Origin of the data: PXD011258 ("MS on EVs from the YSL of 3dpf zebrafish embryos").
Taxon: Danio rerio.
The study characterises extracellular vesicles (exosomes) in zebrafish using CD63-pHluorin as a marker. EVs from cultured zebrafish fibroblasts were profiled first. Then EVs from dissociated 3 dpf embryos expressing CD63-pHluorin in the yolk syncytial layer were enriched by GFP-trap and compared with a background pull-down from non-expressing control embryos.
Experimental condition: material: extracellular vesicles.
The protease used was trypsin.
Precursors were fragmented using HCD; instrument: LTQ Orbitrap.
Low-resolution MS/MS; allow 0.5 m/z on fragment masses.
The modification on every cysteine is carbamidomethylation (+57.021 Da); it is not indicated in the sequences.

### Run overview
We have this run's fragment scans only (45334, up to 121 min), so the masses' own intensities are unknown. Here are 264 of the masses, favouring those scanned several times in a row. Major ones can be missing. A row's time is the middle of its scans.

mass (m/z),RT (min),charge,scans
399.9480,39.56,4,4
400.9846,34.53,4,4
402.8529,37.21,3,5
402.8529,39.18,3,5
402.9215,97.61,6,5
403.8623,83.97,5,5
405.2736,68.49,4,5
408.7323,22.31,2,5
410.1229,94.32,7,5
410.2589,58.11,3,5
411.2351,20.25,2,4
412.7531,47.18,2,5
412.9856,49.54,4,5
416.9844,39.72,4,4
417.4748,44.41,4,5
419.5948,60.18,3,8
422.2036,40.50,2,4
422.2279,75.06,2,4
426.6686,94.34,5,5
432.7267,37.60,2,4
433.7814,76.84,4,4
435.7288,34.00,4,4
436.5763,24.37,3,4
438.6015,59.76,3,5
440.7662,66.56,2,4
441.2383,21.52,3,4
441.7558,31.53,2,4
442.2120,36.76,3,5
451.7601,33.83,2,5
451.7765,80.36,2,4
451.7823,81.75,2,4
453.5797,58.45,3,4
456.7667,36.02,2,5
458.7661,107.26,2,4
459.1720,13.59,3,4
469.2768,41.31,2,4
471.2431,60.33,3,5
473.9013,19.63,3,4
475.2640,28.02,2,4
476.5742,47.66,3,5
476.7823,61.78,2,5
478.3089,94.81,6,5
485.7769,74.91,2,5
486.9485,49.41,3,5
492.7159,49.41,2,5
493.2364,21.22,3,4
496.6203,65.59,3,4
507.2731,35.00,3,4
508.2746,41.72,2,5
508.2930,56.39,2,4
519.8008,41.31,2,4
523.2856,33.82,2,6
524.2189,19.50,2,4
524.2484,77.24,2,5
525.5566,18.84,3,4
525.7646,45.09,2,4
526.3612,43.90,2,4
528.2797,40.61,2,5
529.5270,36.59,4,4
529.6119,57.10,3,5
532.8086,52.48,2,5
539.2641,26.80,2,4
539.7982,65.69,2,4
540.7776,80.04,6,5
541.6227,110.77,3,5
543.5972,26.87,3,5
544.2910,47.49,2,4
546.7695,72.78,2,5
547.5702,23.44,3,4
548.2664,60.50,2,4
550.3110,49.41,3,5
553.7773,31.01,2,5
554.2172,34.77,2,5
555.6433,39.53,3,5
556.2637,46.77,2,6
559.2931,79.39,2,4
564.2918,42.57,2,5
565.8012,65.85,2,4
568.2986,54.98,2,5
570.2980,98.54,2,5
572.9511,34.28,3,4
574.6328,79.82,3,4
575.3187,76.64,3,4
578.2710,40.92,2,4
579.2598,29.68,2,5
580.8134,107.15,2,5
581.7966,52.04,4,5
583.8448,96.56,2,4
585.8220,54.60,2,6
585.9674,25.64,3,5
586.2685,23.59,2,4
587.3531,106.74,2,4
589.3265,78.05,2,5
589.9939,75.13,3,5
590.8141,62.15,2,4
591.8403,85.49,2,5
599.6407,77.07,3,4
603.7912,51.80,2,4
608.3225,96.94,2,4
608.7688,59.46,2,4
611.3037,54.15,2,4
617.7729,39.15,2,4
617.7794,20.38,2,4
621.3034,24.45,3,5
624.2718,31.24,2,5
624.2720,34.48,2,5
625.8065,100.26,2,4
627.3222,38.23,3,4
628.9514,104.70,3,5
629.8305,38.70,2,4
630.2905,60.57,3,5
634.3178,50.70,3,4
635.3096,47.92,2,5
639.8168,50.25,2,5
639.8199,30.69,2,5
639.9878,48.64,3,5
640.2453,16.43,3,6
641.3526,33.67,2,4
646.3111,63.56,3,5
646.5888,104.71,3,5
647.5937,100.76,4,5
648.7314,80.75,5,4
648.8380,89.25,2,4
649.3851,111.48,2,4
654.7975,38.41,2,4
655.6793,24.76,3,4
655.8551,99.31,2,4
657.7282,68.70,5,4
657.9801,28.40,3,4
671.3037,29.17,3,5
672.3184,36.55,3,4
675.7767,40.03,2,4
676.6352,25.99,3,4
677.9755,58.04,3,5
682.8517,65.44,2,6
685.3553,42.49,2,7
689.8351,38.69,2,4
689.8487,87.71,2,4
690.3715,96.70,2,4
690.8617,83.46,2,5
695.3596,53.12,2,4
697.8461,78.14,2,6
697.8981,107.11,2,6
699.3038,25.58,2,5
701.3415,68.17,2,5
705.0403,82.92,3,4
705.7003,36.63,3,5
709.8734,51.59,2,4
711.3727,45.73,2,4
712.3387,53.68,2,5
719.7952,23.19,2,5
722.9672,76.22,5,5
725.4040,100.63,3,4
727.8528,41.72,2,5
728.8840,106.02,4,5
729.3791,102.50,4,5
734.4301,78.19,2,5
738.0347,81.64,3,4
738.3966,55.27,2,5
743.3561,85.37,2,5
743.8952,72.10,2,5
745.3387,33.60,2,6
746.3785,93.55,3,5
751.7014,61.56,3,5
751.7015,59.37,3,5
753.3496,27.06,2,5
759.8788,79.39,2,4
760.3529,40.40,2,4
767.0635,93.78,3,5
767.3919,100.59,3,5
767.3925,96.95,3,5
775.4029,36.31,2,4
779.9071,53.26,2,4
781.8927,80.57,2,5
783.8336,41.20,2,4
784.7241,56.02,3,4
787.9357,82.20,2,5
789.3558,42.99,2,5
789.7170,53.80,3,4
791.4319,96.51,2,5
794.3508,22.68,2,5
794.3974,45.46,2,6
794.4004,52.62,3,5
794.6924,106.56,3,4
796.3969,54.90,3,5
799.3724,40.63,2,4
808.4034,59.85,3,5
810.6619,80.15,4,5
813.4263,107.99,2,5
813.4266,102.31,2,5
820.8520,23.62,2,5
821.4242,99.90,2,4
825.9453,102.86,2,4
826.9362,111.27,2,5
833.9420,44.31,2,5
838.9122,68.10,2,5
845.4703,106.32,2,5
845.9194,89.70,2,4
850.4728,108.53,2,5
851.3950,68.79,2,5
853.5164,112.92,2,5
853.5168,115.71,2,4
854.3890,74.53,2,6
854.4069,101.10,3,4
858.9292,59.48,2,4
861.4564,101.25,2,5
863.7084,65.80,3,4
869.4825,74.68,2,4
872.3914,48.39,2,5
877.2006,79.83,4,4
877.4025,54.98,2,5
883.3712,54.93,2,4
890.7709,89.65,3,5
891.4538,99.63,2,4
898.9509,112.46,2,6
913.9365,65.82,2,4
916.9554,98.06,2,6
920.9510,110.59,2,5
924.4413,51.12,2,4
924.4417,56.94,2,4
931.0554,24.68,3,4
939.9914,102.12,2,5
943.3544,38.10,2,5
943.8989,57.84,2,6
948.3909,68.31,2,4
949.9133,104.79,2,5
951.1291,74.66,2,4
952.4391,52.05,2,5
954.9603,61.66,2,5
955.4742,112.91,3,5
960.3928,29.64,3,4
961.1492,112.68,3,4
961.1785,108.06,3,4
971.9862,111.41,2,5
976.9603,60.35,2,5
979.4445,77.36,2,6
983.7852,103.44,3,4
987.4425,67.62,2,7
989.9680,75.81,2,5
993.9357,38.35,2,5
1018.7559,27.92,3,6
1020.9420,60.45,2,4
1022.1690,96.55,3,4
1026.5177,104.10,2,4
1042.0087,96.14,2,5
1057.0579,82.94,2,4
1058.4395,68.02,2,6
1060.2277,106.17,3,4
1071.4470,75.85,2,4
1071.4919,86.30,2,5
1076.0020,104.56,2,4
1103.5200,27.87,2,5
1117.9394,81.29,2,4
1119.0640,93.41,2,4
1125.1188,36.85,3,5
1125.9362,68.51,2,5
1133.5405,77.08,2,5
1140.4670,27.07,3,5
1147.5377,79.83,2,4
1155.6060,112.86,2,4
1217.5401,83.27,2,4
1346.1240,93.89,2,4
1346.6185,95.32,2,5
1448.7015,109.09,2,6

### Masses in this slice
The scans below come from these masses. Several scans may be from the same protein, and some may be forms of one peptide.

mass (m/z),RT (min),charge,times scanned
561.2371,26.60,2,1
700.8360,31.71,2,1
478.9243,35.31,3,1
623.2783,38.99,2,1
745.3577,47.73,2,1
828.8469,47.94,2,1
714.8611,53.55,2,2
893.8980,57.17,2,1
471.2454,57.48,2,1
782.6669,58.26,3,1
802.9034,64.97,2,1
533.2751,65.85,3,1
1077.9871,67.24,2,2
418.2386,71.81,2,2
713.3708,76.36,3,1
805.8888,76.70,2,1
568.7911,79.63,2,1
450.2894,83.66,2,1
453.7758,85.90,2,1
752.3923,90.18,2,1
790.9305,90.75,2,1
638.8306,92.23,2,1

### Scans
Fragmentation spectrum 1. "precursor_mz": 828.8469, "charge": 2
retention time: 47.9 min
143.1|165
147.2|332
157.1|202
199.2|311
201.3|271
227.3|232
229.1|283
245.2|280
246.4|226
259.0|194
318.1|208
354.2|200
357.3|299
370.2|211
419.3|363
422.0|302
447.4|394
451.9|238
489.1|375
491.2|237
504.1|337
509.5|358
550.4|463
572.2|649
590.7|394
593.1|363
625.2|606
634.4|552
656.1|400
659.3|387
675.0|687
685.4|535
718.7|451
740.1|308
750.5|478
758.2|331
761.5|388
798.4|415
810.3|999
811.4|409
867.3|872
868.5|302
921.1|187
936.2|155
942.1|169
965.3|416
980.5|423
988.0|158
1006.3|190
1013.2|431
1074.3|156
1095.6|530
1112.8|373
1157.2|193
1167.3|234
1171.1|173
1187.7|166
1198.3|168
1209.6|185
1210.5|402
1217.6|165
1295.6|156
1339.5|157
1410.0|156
Proposed peptide: SDDEDDLGGYSQEVK
Match confidence: 99%
Could also be: none
Source protein: Tyrosine-protein kinase JAK1 (jak1, O12990)
Labelled peaks: y1 147.2, y2-NH3 229.1, y2 246.4, b3 318.1, y3-H2O 357.3, b4 447.4, y9++ 491.2, y7 810.3, y7 isotope 811.4, y8 867.3, y8 isotope 868.5, y9 980.5, y10 1095.6, y11 1210.5, y12 1339.5

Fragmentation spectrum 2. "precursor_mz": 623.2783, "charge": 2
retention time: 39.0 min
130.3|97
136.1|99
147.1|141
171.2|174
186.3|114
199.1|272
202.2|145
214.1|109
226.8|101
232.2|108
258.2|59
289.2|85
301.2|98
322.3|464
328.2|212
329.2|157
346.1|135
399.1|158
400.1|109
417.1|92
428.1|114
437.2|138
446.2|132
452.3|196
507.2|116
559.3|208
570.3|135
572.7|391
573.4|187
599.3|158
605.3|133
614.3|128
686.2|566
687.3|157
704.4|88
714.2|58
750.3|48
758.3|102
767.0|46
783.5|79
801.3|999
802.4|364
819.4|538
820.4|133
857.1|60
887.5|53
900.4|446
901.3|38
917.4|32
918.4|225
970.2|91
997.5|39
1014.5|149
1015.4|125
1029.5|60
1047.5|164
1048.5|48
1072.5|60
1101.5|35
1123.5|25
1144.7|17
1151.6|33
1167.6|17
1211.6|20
Proposed peptide: SGSNVDSFYNR
Match confidence: 99%
Could also be: none
Source protein: V-type proton ATPase subunit a (tcirg1b, Q7ZVM7)
Labelled peaks: imm. Y 136.1, b3-H2O 214.1, b3 232.2, y2 289.2, b4-H2O 328.2, b4 346.1, b5-NH3 428.1, y3 452.3, y4 599.3, precursor-H2O++ 614.3, y5 686.2, y5 isotope 687.3, y6 801.3, y6 isotope 802.4, y7 900.4, y7 isotope 901.3, y8-NH3 997.5, y8 1014.5, y9 1101.5

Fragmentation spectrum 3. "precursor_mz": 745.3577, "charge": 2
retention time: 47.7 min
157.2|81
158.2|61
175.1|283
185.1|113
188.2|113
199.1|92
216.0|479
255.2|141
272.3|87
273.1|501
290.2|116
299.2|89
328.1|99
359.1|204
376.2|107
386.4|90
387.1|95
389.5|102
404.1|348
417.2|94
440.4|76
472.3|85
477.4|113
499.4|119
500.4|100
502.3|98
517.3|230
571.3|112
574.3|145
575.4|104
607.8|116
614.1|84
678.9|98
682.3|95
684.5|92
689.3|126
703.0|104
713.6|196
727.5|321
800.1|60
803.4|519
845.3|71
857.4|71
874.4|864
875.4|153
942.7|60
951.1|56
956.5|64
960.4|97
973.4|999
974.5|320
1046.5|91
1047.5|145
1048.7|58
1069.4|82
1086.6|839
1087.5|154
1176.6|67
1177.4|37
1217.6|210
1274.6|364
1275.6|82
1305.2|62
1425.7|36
Proposed peptide: NTGMIVANDANVDR
Match confidence: 99%
Could also be: none
Source protein: 28S rRNA (Cytosine(4447)-C(5))-methyltransferase (nop2, A0A8M1P6F7)
Labelled peaks: y1-H2O 157.2, y1 175.1, a2 188.2, b2-NH3 199.1, b2 216.0, b3-H2O 255.2, b3 273.1, y2 290.2, a4 376.2, b4-NH3 387.1, b4 404.1, b5-H2O 499.4, b5 517.3, y5 574.3, y6 689.3, y7 803.4, y8-NH3 857.4, y8 874.4, y8 isotope 875.4, y9-NH3 956.5, y9 973.4, y9 isotope 974.5, y10 1086.6, y10 isotope 1087.5, y11 1217.6, y12 1274.6, y12 isotope 1275.6

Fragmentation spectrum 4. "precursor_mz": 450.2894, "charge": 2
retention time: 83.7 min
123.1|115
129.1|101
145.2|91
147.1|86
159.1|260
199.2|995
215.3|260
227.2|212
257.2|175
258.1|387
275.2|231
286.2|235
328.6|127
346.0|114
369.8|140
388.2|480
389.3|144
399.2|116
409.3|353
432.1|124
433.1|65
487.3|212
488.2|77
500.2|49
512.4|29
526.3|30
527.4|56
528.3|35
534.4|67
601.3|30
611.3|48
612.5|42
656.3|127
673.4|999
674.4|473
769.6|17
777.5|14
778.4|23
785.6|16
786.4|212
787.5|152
Proposed peptide: IIWVLQK
Match confidence: 99%
Could also be: none
Source protein: Leucyl-cystinyl aminopeptidase (lnpep, A0A2R8QBK0)
Labelled peaks: y1-H2O 129.1, y1 147.1, imm. W 159.1, a2 199.2, b2 227.2, y2-H2O 257.2, y2-NH3 258.1, y2 275.2, y3 388.2, y3 isotope 389.3, y4 487.3, y4 isotope 488.2, b4 512.4, y5-NH3 656.3, y5 673.4, y5 isotope 674.4, y6 786.4

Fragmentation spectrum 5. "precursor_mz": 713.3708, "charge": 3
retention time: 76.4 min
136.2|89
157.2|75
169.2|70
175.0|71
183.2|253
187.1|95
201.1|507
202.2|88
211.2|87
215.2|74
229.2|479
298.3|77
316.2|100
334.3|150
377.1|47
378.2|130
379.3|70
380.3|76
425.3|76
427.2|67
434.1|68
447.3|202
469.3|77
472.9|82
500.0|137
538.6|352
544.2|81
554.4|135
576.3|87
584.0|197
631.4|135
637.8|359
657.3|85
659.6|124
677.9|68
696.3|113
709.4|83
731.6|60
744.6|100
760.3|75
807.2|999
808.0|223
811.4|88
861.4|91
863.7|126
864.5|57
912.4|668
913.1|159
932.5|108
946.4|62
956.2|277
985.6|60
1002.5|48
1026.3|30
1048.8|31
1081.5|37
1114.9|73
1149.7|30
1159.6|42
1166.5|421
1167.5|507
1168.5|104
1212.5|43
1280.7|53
Proposed peptide: DLSPLPVHIPHATDDQVQR
Match confidence: 99%
Could also be: none
Source protein: 2-hydroxyacyl-CoA lyase 2 (ilvbl, Q6NV04)
Labelled peaks: y1-H2O 157.2, y1 175.0, a2 201.1, b2-H2O 211.2, b2 229.2, b3-H2O 298.3, b3 316.2, y14+++ 538.6, y15+++ 576.3, y10++ 584.0, y17+++ 637.8, y6 760.3, y14++ 807.2, y7 861.4, y15++ 863.7, y16++ 912.4, y8 932.5, y10 1166.5

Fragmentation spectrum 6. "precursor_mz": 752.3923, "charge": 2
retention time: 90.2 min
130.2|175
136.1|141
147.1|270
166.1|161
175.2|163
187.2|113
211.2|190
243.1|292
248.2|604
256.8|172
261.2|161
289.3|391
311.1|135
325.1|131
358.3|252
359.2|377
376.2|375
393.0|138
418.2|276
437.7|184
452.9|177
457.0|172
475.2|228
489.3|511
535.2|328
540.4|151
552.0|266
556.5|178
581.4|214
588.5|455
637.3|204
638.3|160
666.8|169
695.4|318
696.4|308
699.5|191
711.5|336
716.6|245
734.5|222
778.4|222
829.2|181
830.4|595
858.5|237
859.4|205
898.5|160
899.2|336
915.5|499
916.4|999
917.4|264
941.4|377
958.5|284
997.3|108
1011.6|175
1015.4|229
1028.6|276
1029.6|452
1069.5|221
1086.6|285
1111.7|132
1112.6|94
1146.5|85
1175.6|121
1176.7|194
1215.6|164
Proposed peptide: [+42.0106]-VTDETSIKLHYR
Match confidence: 85%
Could also be: none
Source protein: Tyrosine-protein kinase JAK1 (jak1, O12990)
Labelled peaks: imm. Y 136.1, y1 175.2, b2 243.1, b3 358.3, y3 475.2, y4 588.5, y5-NH3 699.5, y5 716.6, b8-H2O or y7-H2O 898.5, y7 or b8 916.4, b9-H2O 1011.6, b9 1029.6, y9 1146.5

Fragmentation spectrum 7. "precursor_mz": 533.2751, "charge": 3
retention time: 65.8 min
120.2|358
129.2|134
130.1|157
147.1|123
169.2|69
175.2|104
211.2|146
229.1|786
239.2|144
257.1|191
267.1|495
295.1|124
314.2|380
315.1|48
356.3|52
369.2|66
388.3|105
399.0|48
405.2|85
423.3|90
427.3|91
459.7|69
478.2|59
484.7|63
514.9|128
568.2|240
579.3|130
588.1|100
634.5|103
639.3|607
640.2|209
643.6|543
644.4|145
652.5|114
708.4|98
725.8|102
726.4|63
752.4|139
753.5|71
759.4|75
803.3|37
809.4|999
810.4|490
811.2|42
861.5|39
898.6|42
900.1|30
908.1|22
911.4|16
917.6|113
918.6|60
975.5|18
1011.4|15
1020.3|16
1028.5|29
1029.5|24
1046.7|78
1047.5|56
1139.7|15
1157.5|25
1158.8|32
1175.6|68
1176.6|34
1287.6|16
Proposed peptide: FFQEEGTEELKLK
Match confidence: 99%
Could also be: none
Source protein: 26S proteasome non-ATPase regulatory subunit 12 (psmd12, Q8AW07)
Labelled peaks: imm. F 120.2, y1-H2O 129.2, y1-NH3 130.1, y1 147.1, a2 267.1, b2 295.1, y3 388.3, b3-H2O 405.2, b3 423.3, b8++ 484.7, y9-H2O++ 514.9, y10-H2O++ 579.3, y10++ 588.1, y11-H2O++ 643.6, y11++ 652.5, y12++ 725.8, y6 759.4, y8 917.6, y8 isotope 918.6, y9-H2O 1028.5, y9-H2O isotope 1029.5, y9 1046.7, y9 isotope 1047.5, y10 1175.6, y10 isotope 1176.6

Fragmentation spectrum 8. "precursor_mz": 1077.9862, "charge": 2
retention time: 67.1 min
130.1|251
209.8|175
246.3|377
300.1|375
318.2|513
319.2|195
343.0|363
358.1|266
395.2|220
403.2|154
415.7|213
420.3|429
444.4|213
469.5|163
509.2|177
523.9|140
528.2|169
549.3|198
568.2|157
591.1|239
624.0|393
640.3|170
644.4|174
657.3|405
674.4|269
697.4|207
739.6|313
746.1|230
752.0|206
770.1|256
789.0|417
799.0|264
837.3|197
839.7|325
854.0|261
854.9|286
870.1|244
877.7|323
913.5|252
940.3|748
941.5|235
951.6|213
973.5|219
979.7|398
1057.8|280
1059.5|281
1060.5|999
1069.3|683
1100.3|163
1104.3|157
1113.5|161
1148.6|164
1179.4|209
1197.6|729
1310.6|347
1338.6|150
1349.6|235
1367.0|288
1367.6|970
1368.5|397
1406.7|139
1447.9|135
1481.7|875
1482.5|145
Proposed peptide: TTDLNENGLQEDEFESSVK
Match confidence: 99%
Could also be: none
Source protein: Leucyl-cystinyl aminopeptidase (lnpep, A0A2R8QBK0)
Labelled peaks: y1-NH3 130.1, y2 246.3, b3-H2O 300.1, b3 318.2, a4 or y4-NH3 403.2, y4 420.3, b5-NH3 528.2, y5 549.3, b6-NH3 657.3, b6 674.4, y8 940.3, precursor-H2O++ 1069.3, y10 1197.6, y11 1310.6, y12-H2O 1349.6, y12 1367.6, y12 isotope 1368.5, y13 1481.7, y13 isotope 1482.5

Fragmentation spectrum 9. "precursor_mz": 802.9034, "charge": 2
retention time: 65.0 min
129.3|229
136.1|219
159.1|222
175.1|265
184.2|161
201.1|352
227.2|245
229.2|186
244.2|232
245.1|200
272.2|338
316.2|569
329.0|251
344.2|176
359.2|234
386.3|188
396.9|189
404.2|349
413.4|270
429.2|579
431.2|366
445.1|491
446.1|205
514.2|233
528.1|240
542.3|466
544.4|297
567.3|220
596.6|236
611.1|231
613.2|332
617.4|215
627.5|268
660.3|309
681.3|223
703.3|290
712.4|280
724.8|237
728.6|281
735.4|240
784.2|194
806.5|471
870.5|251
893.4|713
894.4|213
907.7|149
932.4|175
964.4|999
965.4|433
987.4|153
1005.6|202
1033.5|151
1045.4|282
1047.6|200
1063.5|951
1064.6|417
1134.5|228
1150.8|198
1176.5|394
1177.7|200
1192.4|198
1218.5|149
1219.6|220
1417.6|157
Proposed peptide: AEDLLVASASEDGTVK
Match confidence: 99%
Could also be: none
Source protein: Telomerase protein component 1 (tep1, A0A8M3AXG0)
Labelled peaks: b2 201.1, y2-NH3 229.2, b3 316.2, y4-H2O 386.3, y4 404.2, b4 429.2, a5 514.2, b5 542.3, y14++ 703.3, b7 712.4, y7 735.4, y8 806.5, b9 870.5, y9 893.4, y9 isotope 894.4, y10 964.4, y10 isotope 965.4, y11 1063.5, y11 isotope 1064.6, y12 1176.5, y12 isotope 1177.7

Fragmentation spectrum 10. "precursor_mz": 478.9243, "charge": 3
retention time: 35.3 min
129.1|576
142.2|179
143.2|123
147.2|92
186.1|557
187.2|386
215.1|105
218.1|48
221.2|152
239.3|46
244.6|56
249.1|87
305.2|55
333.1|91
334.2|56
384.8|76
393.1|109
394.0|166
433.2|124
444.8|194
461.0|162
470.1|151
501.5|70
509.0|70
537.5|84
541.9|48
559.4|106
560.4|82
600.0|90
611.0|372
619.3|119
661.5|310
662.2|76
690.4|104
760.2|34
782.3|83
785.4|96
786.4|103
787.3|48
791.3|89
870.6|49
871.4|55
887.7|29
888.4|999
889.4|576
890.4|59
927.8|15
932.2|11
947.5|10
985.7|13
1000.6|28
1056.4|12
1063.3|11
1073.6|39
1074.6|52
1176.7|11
Proposed peptide: ITFGKPTAGEGASAK
Match confidence: 99%
Could also be: none
Source protein: Mannosyl-oligosaccharide glucosidase isoform X1 (mogs, A0AC58JCS0)
Labelled peaks: y1-H2O 129.1, y1 147.2, b2 215.1, y2 218.1, y3 305.2, y5 433.2, y10++ 444.8, y11++ 509.0, y12++ 537.5, y13++ 611.0, y7 619.3, y14++ 661.5, y8 690.4, y9 791.3, y10-H2O 870.6, y10-NH3 871.4, y10 888.4, y10 isotope 889.4, y12 1073.6

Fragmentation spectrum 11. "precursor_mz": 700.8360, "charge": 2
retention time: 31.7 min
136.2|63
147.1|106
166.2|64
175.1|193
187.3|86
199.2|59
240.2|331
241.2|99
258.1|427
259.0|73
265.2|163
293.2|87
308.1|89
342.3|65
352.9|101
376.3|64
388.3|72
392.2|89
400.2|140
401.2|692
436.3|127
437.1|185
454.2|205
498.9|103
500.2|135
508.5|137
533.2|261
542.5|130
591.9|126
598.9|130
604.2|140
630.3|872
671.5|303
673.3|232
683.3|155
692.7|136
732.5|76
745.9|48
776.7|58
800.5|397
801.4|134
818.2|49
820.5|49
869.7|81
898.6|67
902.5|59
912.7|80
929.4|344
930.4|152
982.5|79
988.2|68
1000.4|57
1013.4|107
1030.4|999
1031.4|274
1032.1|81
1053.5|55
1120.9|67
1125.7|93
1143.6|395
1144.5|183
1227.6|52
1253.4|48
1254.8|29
Proposed peptide: EQITEEGNVPER
Match confidence: 99%
Could also be: none
Source protein: Solute carrier family 35 member F6 (slc35f6, Q6DGU7)
Labelled peaks: y1 175.1, b2-H2O 240.2, b2 258.1, y3 401.2, b4-H2O 454.2, y4 500.2, y6 671.5, y7 800.5, y7 isotope 801.4, y8 929.4, y8 isotope 930.4, b9-H2O 982.5, b9 1000.4, y9-NH3 1013.4, y9 1030.4, y9 isotope 1031.4, y10 1143.6, y10 isotope 1144.5

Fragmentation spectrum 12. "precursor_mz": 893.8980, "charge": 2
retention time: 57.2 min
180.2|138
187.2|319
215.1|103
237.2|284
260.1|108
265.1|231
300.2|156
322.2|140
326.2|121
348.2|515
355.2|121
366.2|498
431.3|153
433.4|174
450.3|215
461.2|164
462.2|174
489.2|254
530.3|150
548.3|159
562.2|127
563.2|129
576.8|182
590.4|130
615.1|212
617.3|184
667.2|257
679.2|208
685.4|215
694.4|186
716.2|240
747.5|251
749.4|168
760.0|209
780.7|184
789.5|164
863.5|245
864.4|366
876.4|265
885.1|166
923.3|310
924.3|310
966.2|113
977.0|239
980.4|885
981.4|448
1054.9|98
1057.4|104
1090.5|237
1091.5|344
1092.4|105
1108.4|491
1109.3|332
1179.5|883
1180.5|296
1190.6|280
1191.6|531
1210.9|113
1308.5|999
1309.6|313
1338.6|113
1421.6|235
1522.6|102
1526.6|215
Proposed peptide: TYTIEAQGGGDEDGFAR
Match confidence: 99%
Could also be: none
Source protein: Polypeptide N-acetylgalactosaminyltransferase (galnt7, A0A286YBK3)
Labelled peaks: a2 237.2, b2 265.1, b3-H2O 348.2, b3 366.2, y4 450.3, b4-H2O 461.2, y9++ or b4-NH3 462.2, y5-NH3 548.3, b5-H2O or y12++ 590.4, b6 679.2, b7-H2O 789.5, b8 864.4, precursor-H2O++ 885.1, y9 923.3, y10 980.4, y10 isotope 981.4, y11-H2O 1090.5, y11 1108.4, y11 isotope 1109.3, y12 1179.5, y12 isotope 1180.5, y13 1308.5, y13 isotope 1309.6, y14 1421.6, y15 1522.6

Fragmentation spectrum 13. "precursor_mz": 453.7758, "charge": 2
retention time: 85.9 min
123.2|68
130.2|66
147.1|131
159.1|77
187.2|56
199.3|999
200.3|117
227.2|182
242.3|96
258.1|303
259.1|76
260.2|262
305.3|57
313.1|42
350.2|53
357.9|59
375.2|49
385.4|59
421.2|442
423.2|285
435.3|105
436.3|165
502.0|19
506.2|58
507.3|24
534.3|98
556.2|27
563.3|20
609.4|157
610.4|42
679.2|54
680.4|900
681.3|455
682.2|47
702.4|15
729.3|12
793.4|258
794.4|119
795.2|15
Proposed peptide: IIAWYLK
Match confidence: 95%
Could also be: none
Source protein: 2-hydroxyacyl-CoA lyase 2 (ilvbl, Q6NV04)
Labelled peaks: y1-NH3 130.2, y1 147.1, imm. W 159.1, a2 199.3, b2 227.2, y2 260.2, y4++ 305.3, y3 423.2, y4 609.4, y4 isotope 610.4, y5 680.4, y5 isotope 681.3, y6 793.4, y6 isotope 794.4

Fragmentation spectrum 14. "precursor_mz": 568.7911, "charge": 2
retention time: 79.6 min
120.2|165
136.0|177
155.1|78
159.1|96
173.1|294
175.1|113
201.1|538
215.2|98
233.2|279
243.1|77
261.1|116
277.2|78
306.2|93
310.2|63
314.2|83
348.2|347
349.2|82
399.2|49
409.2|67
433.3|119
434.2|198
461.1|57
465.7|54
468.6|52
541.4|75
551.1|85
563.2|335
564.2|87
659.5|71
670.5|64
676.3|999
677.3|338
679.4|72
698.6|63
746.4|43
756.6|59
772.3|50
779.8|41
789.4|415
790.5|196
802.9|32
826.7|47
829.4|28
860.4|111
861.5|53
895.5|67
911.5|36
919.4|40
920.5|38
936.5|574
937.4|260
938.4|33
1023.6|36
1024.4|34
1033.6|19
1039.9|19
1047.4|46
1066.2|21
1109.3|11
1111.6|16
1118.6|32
Proposed peptide: AEFILEQMR
Match confidence: 99%
Could also be: none
Source protein: 26S proteasome non-ATPase regulatory subunit 12 (psmd12, Q8AW07)
Labelled peaks: imm. F 120.2, a2 173.1, y1 175.1, b2 201.1, y2 306.2, b3 348.2, a4 433.3, y3 434.2, b4 461.1, y4 563.2, y4 isotope 564.2, y5 676.3, y5 isotope 677.3, y6-NH3 772.3, y6 789.4, y6 isotope 790.5, y7-NH3 919.4, y7 936.5, y7 isotope 937.4, y8-H2O 1047.4

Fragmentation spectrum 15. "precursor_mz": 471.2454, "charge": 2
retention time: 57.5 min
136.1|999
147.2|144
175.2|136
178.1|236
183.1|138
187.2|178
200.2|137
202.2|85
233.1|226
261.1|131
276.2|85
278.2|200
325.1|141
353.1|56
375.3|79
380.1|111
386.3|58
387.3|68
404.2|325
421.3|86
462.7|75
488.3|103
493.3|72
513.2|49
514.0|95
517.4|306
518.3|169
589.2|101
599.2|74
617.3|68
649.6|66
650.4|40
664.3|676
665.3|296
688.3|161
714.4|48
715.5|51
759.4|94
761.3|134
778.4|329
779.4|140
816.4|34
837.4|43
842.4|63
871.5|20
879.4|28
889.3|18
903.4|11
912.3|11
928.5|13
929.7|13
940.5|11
Proposed peptide: YNFLQTR
Match confidence: 99%
Could also be: none
Source protein: Mannosyl-oligosaccharide glucosidase isoform X1 (mogs, A0AC58JCS0)
Labelled peaks: y1 175.2, b2-NH3 261.1, y2 276.2, b2 278.2, y3-H2O 386.3, y3-NH3 387.3, y3 404.2, y4 517.4, y5 664.3, y5 isotope 665.3, y6-NH3 761.3, y6 778.4, y6 isotope 779.4

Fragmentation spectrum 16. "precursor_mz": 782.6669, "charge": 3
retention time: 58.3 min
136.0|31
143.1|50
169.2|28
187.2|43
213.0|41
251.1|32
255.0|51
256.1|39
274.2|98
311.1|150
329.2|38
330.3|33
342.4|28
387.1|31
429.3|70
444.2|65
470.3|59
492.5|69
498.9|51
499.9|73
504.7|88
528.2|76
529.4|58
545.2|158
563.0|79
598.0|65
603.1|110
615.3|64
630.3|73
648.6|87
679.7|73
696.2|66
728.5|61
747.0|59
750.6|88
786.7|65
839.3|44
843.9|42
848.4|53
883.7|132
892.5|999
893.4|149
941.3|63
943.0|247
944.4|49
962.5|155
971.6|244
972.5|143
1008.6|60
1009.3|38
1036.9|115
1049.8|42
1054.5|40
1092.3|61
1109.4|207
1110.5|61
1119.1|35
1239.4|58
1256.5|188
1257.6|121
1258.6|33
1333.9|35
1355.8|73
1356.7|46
Proposed peptide: EGSMGTPDTDVFTCTEEGEKR
Match confidence: 99%
Could also be: none
Source protein: 26S proteasome non-ATPase regulatory subunit 12 (psmd12, Q8AW07)
Labelled peaks: b2 187.2, b3 274.2, b4-H2O 387.1, b5-H2O 444.2, y8++ 504.7, b6-H2O 545.2, y14++ 843.9, y7 848.4, y15-H2O++ or y15-NH3++ 883.7, y15++ 892.5, y16++ 943.0, y17-H2O++ 962.5, y17++ 971.6, y8 1008.6, y18++ 1036.9, y9 1109.4, y9 isotope 1110.5, y10 1256.5, y10 isotope 1257.6

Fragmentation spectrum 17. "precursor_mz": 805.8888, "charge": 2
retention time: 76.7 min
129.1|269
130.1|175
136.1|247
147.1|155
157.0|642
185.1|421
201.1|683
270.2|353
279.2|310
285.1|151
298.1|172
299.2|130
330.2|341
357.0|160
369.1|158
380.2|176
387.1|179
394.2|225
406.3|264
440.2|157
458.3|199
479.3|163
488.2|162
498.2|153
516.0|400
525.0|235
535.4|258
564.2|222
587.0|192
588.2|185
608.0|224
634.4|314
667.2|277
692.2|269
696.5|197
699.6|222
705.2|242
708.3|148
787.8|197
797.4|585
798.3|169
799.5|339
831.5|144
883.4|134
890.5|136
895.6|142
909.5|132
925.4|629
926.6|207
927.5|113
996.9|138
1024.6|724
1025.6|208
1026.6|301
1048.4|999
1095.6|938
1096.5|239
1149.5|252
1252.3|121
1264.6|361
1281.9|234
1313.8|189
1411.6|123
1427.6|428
Proposed peptide: AEEWAVQYVETSAK
Match confidence: 99%
Could also be: none
Source protein: a variant or close relative of small monomeric GTPase (ralbb, Q6IQE6)
Labelled peaks: y1-H2O 129.1, imm. Y 136.1, y1 147.1, b2 201.1, b3 330.2, y4 406.3, a4 488.2, b4-H2O 498.2, b4 516.0, y5 535.4, y6 634.4, y8 925.4, y9 1024.6, y9 isotope 1025.6, y10 1095.6, y10 isotope 1096.5

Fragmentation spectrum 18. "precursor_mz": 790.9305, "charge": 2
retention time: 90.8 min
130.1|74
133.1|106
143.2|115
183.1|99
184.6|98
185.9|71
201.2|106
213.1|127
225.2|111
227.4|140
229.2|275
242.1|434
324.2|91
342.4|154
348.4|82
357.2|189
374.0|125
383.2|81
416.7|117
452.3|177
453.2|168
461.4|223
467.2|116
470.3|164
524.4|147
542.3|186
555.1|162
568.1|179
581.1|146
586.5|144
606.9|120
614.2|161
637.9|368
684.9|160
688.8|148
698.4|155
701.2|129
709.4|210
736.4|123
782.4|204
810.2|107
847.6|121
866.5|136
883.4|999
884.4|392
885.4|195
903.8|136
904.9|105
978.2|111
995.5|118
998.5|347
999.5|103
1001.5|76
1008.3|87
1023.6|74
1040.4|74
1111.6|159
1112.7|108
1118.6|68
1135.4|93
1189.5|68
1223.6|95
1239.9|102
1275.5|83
Proposed peptide: EVLQLDPPEVLNSK
Match confidence: 99%
Could also be: none
Source protein: Inactive dipeptidyl peptidase 10 isoform X2 (dpp10, A0AC58GIC8)
Labelled peaks: y1-NH3 130.1, a2 201.2, b2 229.2, b3-H2O 324.2, b3 342.4, y3 348.4, b4-H2O 452.3, y4 461.4, b4 470.3, y5-H2O 542.3, b6 698.4, y8-NH3 866.5, y8 883.4, y8 isotope 884.4, y9 998.5, y9 isotope 999.5, y10 1111.6, y10 isotope 1112.7, y11 1239.9

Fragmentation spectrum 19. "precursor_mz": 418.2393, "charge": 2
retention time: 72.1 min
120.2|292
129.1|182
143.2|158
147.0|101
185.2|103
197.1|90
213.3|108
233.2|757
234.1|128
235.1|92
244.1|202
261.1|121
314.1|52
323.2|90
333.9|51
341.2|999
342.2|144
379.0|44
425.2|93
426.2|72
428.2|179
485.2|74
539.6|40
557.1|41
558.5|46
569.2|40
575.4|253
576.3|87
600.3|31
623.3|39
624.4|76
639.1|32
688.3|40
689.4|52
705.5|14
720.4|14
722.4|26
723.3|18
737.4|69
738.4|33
Proposed peptide: FIFSPPK
Match confidence: 95%
Could also be: none
Source protein: Mannosyl-oligosaccharide glucosidase isoform X1 (mogs, A0AC58JCS0)
Labelled peaks: y1-H2O 129.1, y1 147.0, a2 233.2, y2 244.1, b2 261.1, y3-H2O 323.2, y3 341.2, y4 428.2, y5 575.4, y5 isotope 576.3, y6 688.3, b6 689.4

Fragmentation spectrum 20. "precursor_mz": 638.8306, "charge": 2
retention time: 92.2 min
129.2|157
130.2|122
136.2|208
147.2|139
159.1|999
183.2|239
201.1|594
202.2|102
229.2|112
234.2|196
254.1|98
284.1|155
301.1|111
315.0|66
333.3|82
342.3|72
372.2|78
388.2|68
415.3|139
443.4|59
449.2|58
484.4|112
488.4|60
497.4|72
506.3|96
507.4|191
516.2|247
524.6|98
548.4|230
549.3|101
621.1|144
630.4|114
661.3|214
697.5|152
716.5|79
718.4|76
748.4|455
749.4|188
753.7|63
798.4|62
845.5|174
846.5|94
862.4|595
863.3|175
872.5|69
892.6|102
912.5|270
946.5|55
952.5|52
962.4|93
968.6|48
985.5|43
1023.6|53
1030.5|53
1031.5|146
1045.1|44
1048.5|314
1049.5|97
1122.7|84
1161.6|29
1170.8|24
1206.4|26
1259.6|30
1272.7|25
Proposed peptide: DLWNSLSQVSK
Match confidence: 99%
Could also be: none
Source protein: Leucyl-cystinyl aminopeptidase (lnpep, A0A2R8QBK0)
Labelled peaks: y1-H2O 129.2, y1 147.2, imm. W 159.1, a2 201.1, b2 229.2, y2 234.2, y3 333.3, b3 415.3, y4-H2O 443.4, y5 548.4, y5 isotope 549.3, y6 661.3, y7 748.4, y7 isotope 749.4, b7-H2O 798.4, y8-NH3 845.5, y8-NH3 isotope 846.5, y8 862.4, y8 isotope 863.3, y9-H2O 1030.5, y9-NH3 1031.5, y9 1048.5, y9 isotope 1049.5, y10 1161.6

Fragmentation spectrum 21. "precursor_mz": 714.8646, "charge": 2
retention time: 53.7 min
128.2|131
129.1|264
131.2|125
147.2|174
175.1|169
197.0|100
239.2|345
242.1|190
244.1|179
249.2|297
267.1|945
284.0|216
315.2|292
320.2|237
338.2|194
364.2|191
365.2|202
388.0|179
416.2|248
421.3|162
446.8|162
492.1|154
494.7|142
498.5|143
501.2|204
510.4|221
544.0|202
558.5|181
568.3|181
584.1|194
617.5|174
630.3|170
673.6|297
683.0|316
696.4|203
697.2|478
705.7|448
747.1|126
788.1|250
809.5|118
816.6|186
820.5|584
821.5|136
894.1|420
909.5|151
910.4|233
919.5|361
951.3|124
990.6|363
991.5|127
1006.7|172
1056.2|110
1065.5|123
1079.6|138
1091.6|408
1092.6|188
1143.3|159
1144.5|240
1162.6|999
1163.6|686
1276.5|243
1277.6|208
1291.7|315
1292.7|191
Proposed peptide: HEATAVFAADAVAR
Match confidence: 99%
Could also be: none
Source protein: 2-hydroxyacyl-CoA lyase 2 (ilvbl, Q6NV04)
Labelled peaks: y1 175.1, a2 239.2, b2-H2O 249.2, b2 267.1, b3-H2O 320.2, b3 338.2, y4 416.2, b4-H2O 421.3, precursor-H2O++ 705.7, y8 820.5, y8 isotope 821.5, y9 919.5, y10 990.6, y10 isotope 991.5, y11 1091.6, y11 isotope 1092.6, y12 1162.6, y12 isotope 1163.6, y13 1291.7, y13 isotope 1292.7

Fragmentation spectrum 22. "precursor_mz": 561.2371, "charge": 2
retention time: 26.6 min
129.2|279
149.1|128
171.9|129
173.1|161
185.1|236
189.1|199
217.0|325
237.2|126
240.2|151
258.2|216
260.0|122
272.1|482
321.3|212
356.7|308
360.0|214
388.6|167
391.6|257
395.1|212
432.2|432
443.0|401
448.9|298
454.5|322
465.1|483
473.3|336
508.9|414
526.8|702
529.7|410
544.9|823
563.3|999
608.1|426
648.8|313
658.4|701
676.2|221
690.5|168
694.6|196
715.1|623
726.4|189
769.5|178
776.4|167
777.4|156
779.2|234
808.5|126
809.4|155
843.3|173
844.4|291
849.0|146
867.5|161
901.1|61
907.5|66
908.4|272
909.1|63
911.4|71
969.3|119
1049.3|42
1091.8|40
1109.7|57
Proposed peptide: none found

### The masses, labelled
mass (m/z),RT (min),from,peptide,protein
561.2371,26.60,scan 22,not assigned,-
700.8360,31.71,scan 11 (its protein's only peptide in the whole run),EQITEEGNVPER,slc35f6 (rests on one peptide)
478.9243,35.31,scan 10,ITFGKPTAGEGASAK,mogs
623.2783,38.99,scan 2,SGSNVDSFYNR,tcirg1b
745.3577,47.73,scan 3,NTGMIVANDANVDR,nop2
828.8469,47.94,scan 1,SDDEDDLGGYSQEVK,jak1
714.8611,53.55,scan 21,HEATAVFAADAVAR,ilvbl
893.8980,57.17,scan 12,TYTIEAQGGGDEDGFAR,galnt7
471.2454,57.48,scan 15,YNFLQTR,mogs
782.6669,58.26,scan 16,EGSMGTPDTDVFTCTEEGEKR,psmd12
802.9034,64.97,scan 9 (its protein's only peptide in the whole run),AEDLLVASASEDGTVK,tep1 (rests on one peptide)
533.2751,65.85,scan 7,FFQEEGTEELKLK,psmd12
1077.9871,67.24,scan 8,TTDLNENGLQEDEFESSVK,lnpep
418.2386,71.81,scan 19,FIFSPPK,mogs
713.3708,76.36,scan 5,DLSPLPVHIPHATDDQVQR,ilvbl
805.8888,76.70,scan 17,AEEWAVQYVETSAK,a variant or close relative of ralbb
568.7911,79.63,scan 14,AEFILEQMR,psmd12
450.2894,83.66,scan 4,IIWVLQK,lnpep
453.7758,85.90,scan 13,IIAWYLK,ilvbl
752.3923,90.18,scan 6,[+42.0106]-VTDETSIKLHYR,jak1
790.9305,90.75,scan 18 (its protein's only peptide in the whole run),EVLQLDPPEVLNSK,dpp10 (rests on one peptide)
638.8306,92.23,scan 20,DLWNSLSQVSK,lnpep

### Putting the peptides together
- Scans 1 and 6: 2 peptides of Tyrosine-protein kinase JAK1 (jak1, O12990). These scans cover residues 95-106 and 603-617 of its 1153 residues.
- Scans 4, 8 and 20: 3 peptides of Leucyl-cystinyl aminopeptidase (lnpep, A0A2R8QBK0). These scans cover residues 339-357, 591-601 and 907-913 of its 1026 residues.
- Scans 5, 13 and 21: 3 peptides of 2-hydroxyacyl-CoA lyase 2 (ilvbl, Q6NV04). These scans cover residues 86-99, 225-231 and 246-264 of its 621 residues.
- Scans 7, 14 and 16: 3 peptides of 26S proteasome non-ATPase regulatory subunit 12 (psmd12, Q8AW07). These scans cover residues 183-191, 213-225 and 330-350 of its 456 residues.
- Scans 10, 15 and 19: 3 peptides of Mannosyl-oligosaccharide glucosidase isoform X1 (mogs, A0AC58JCS0). These scans cover residues 239-253, 257-263 and 282-288 of its 841 residues.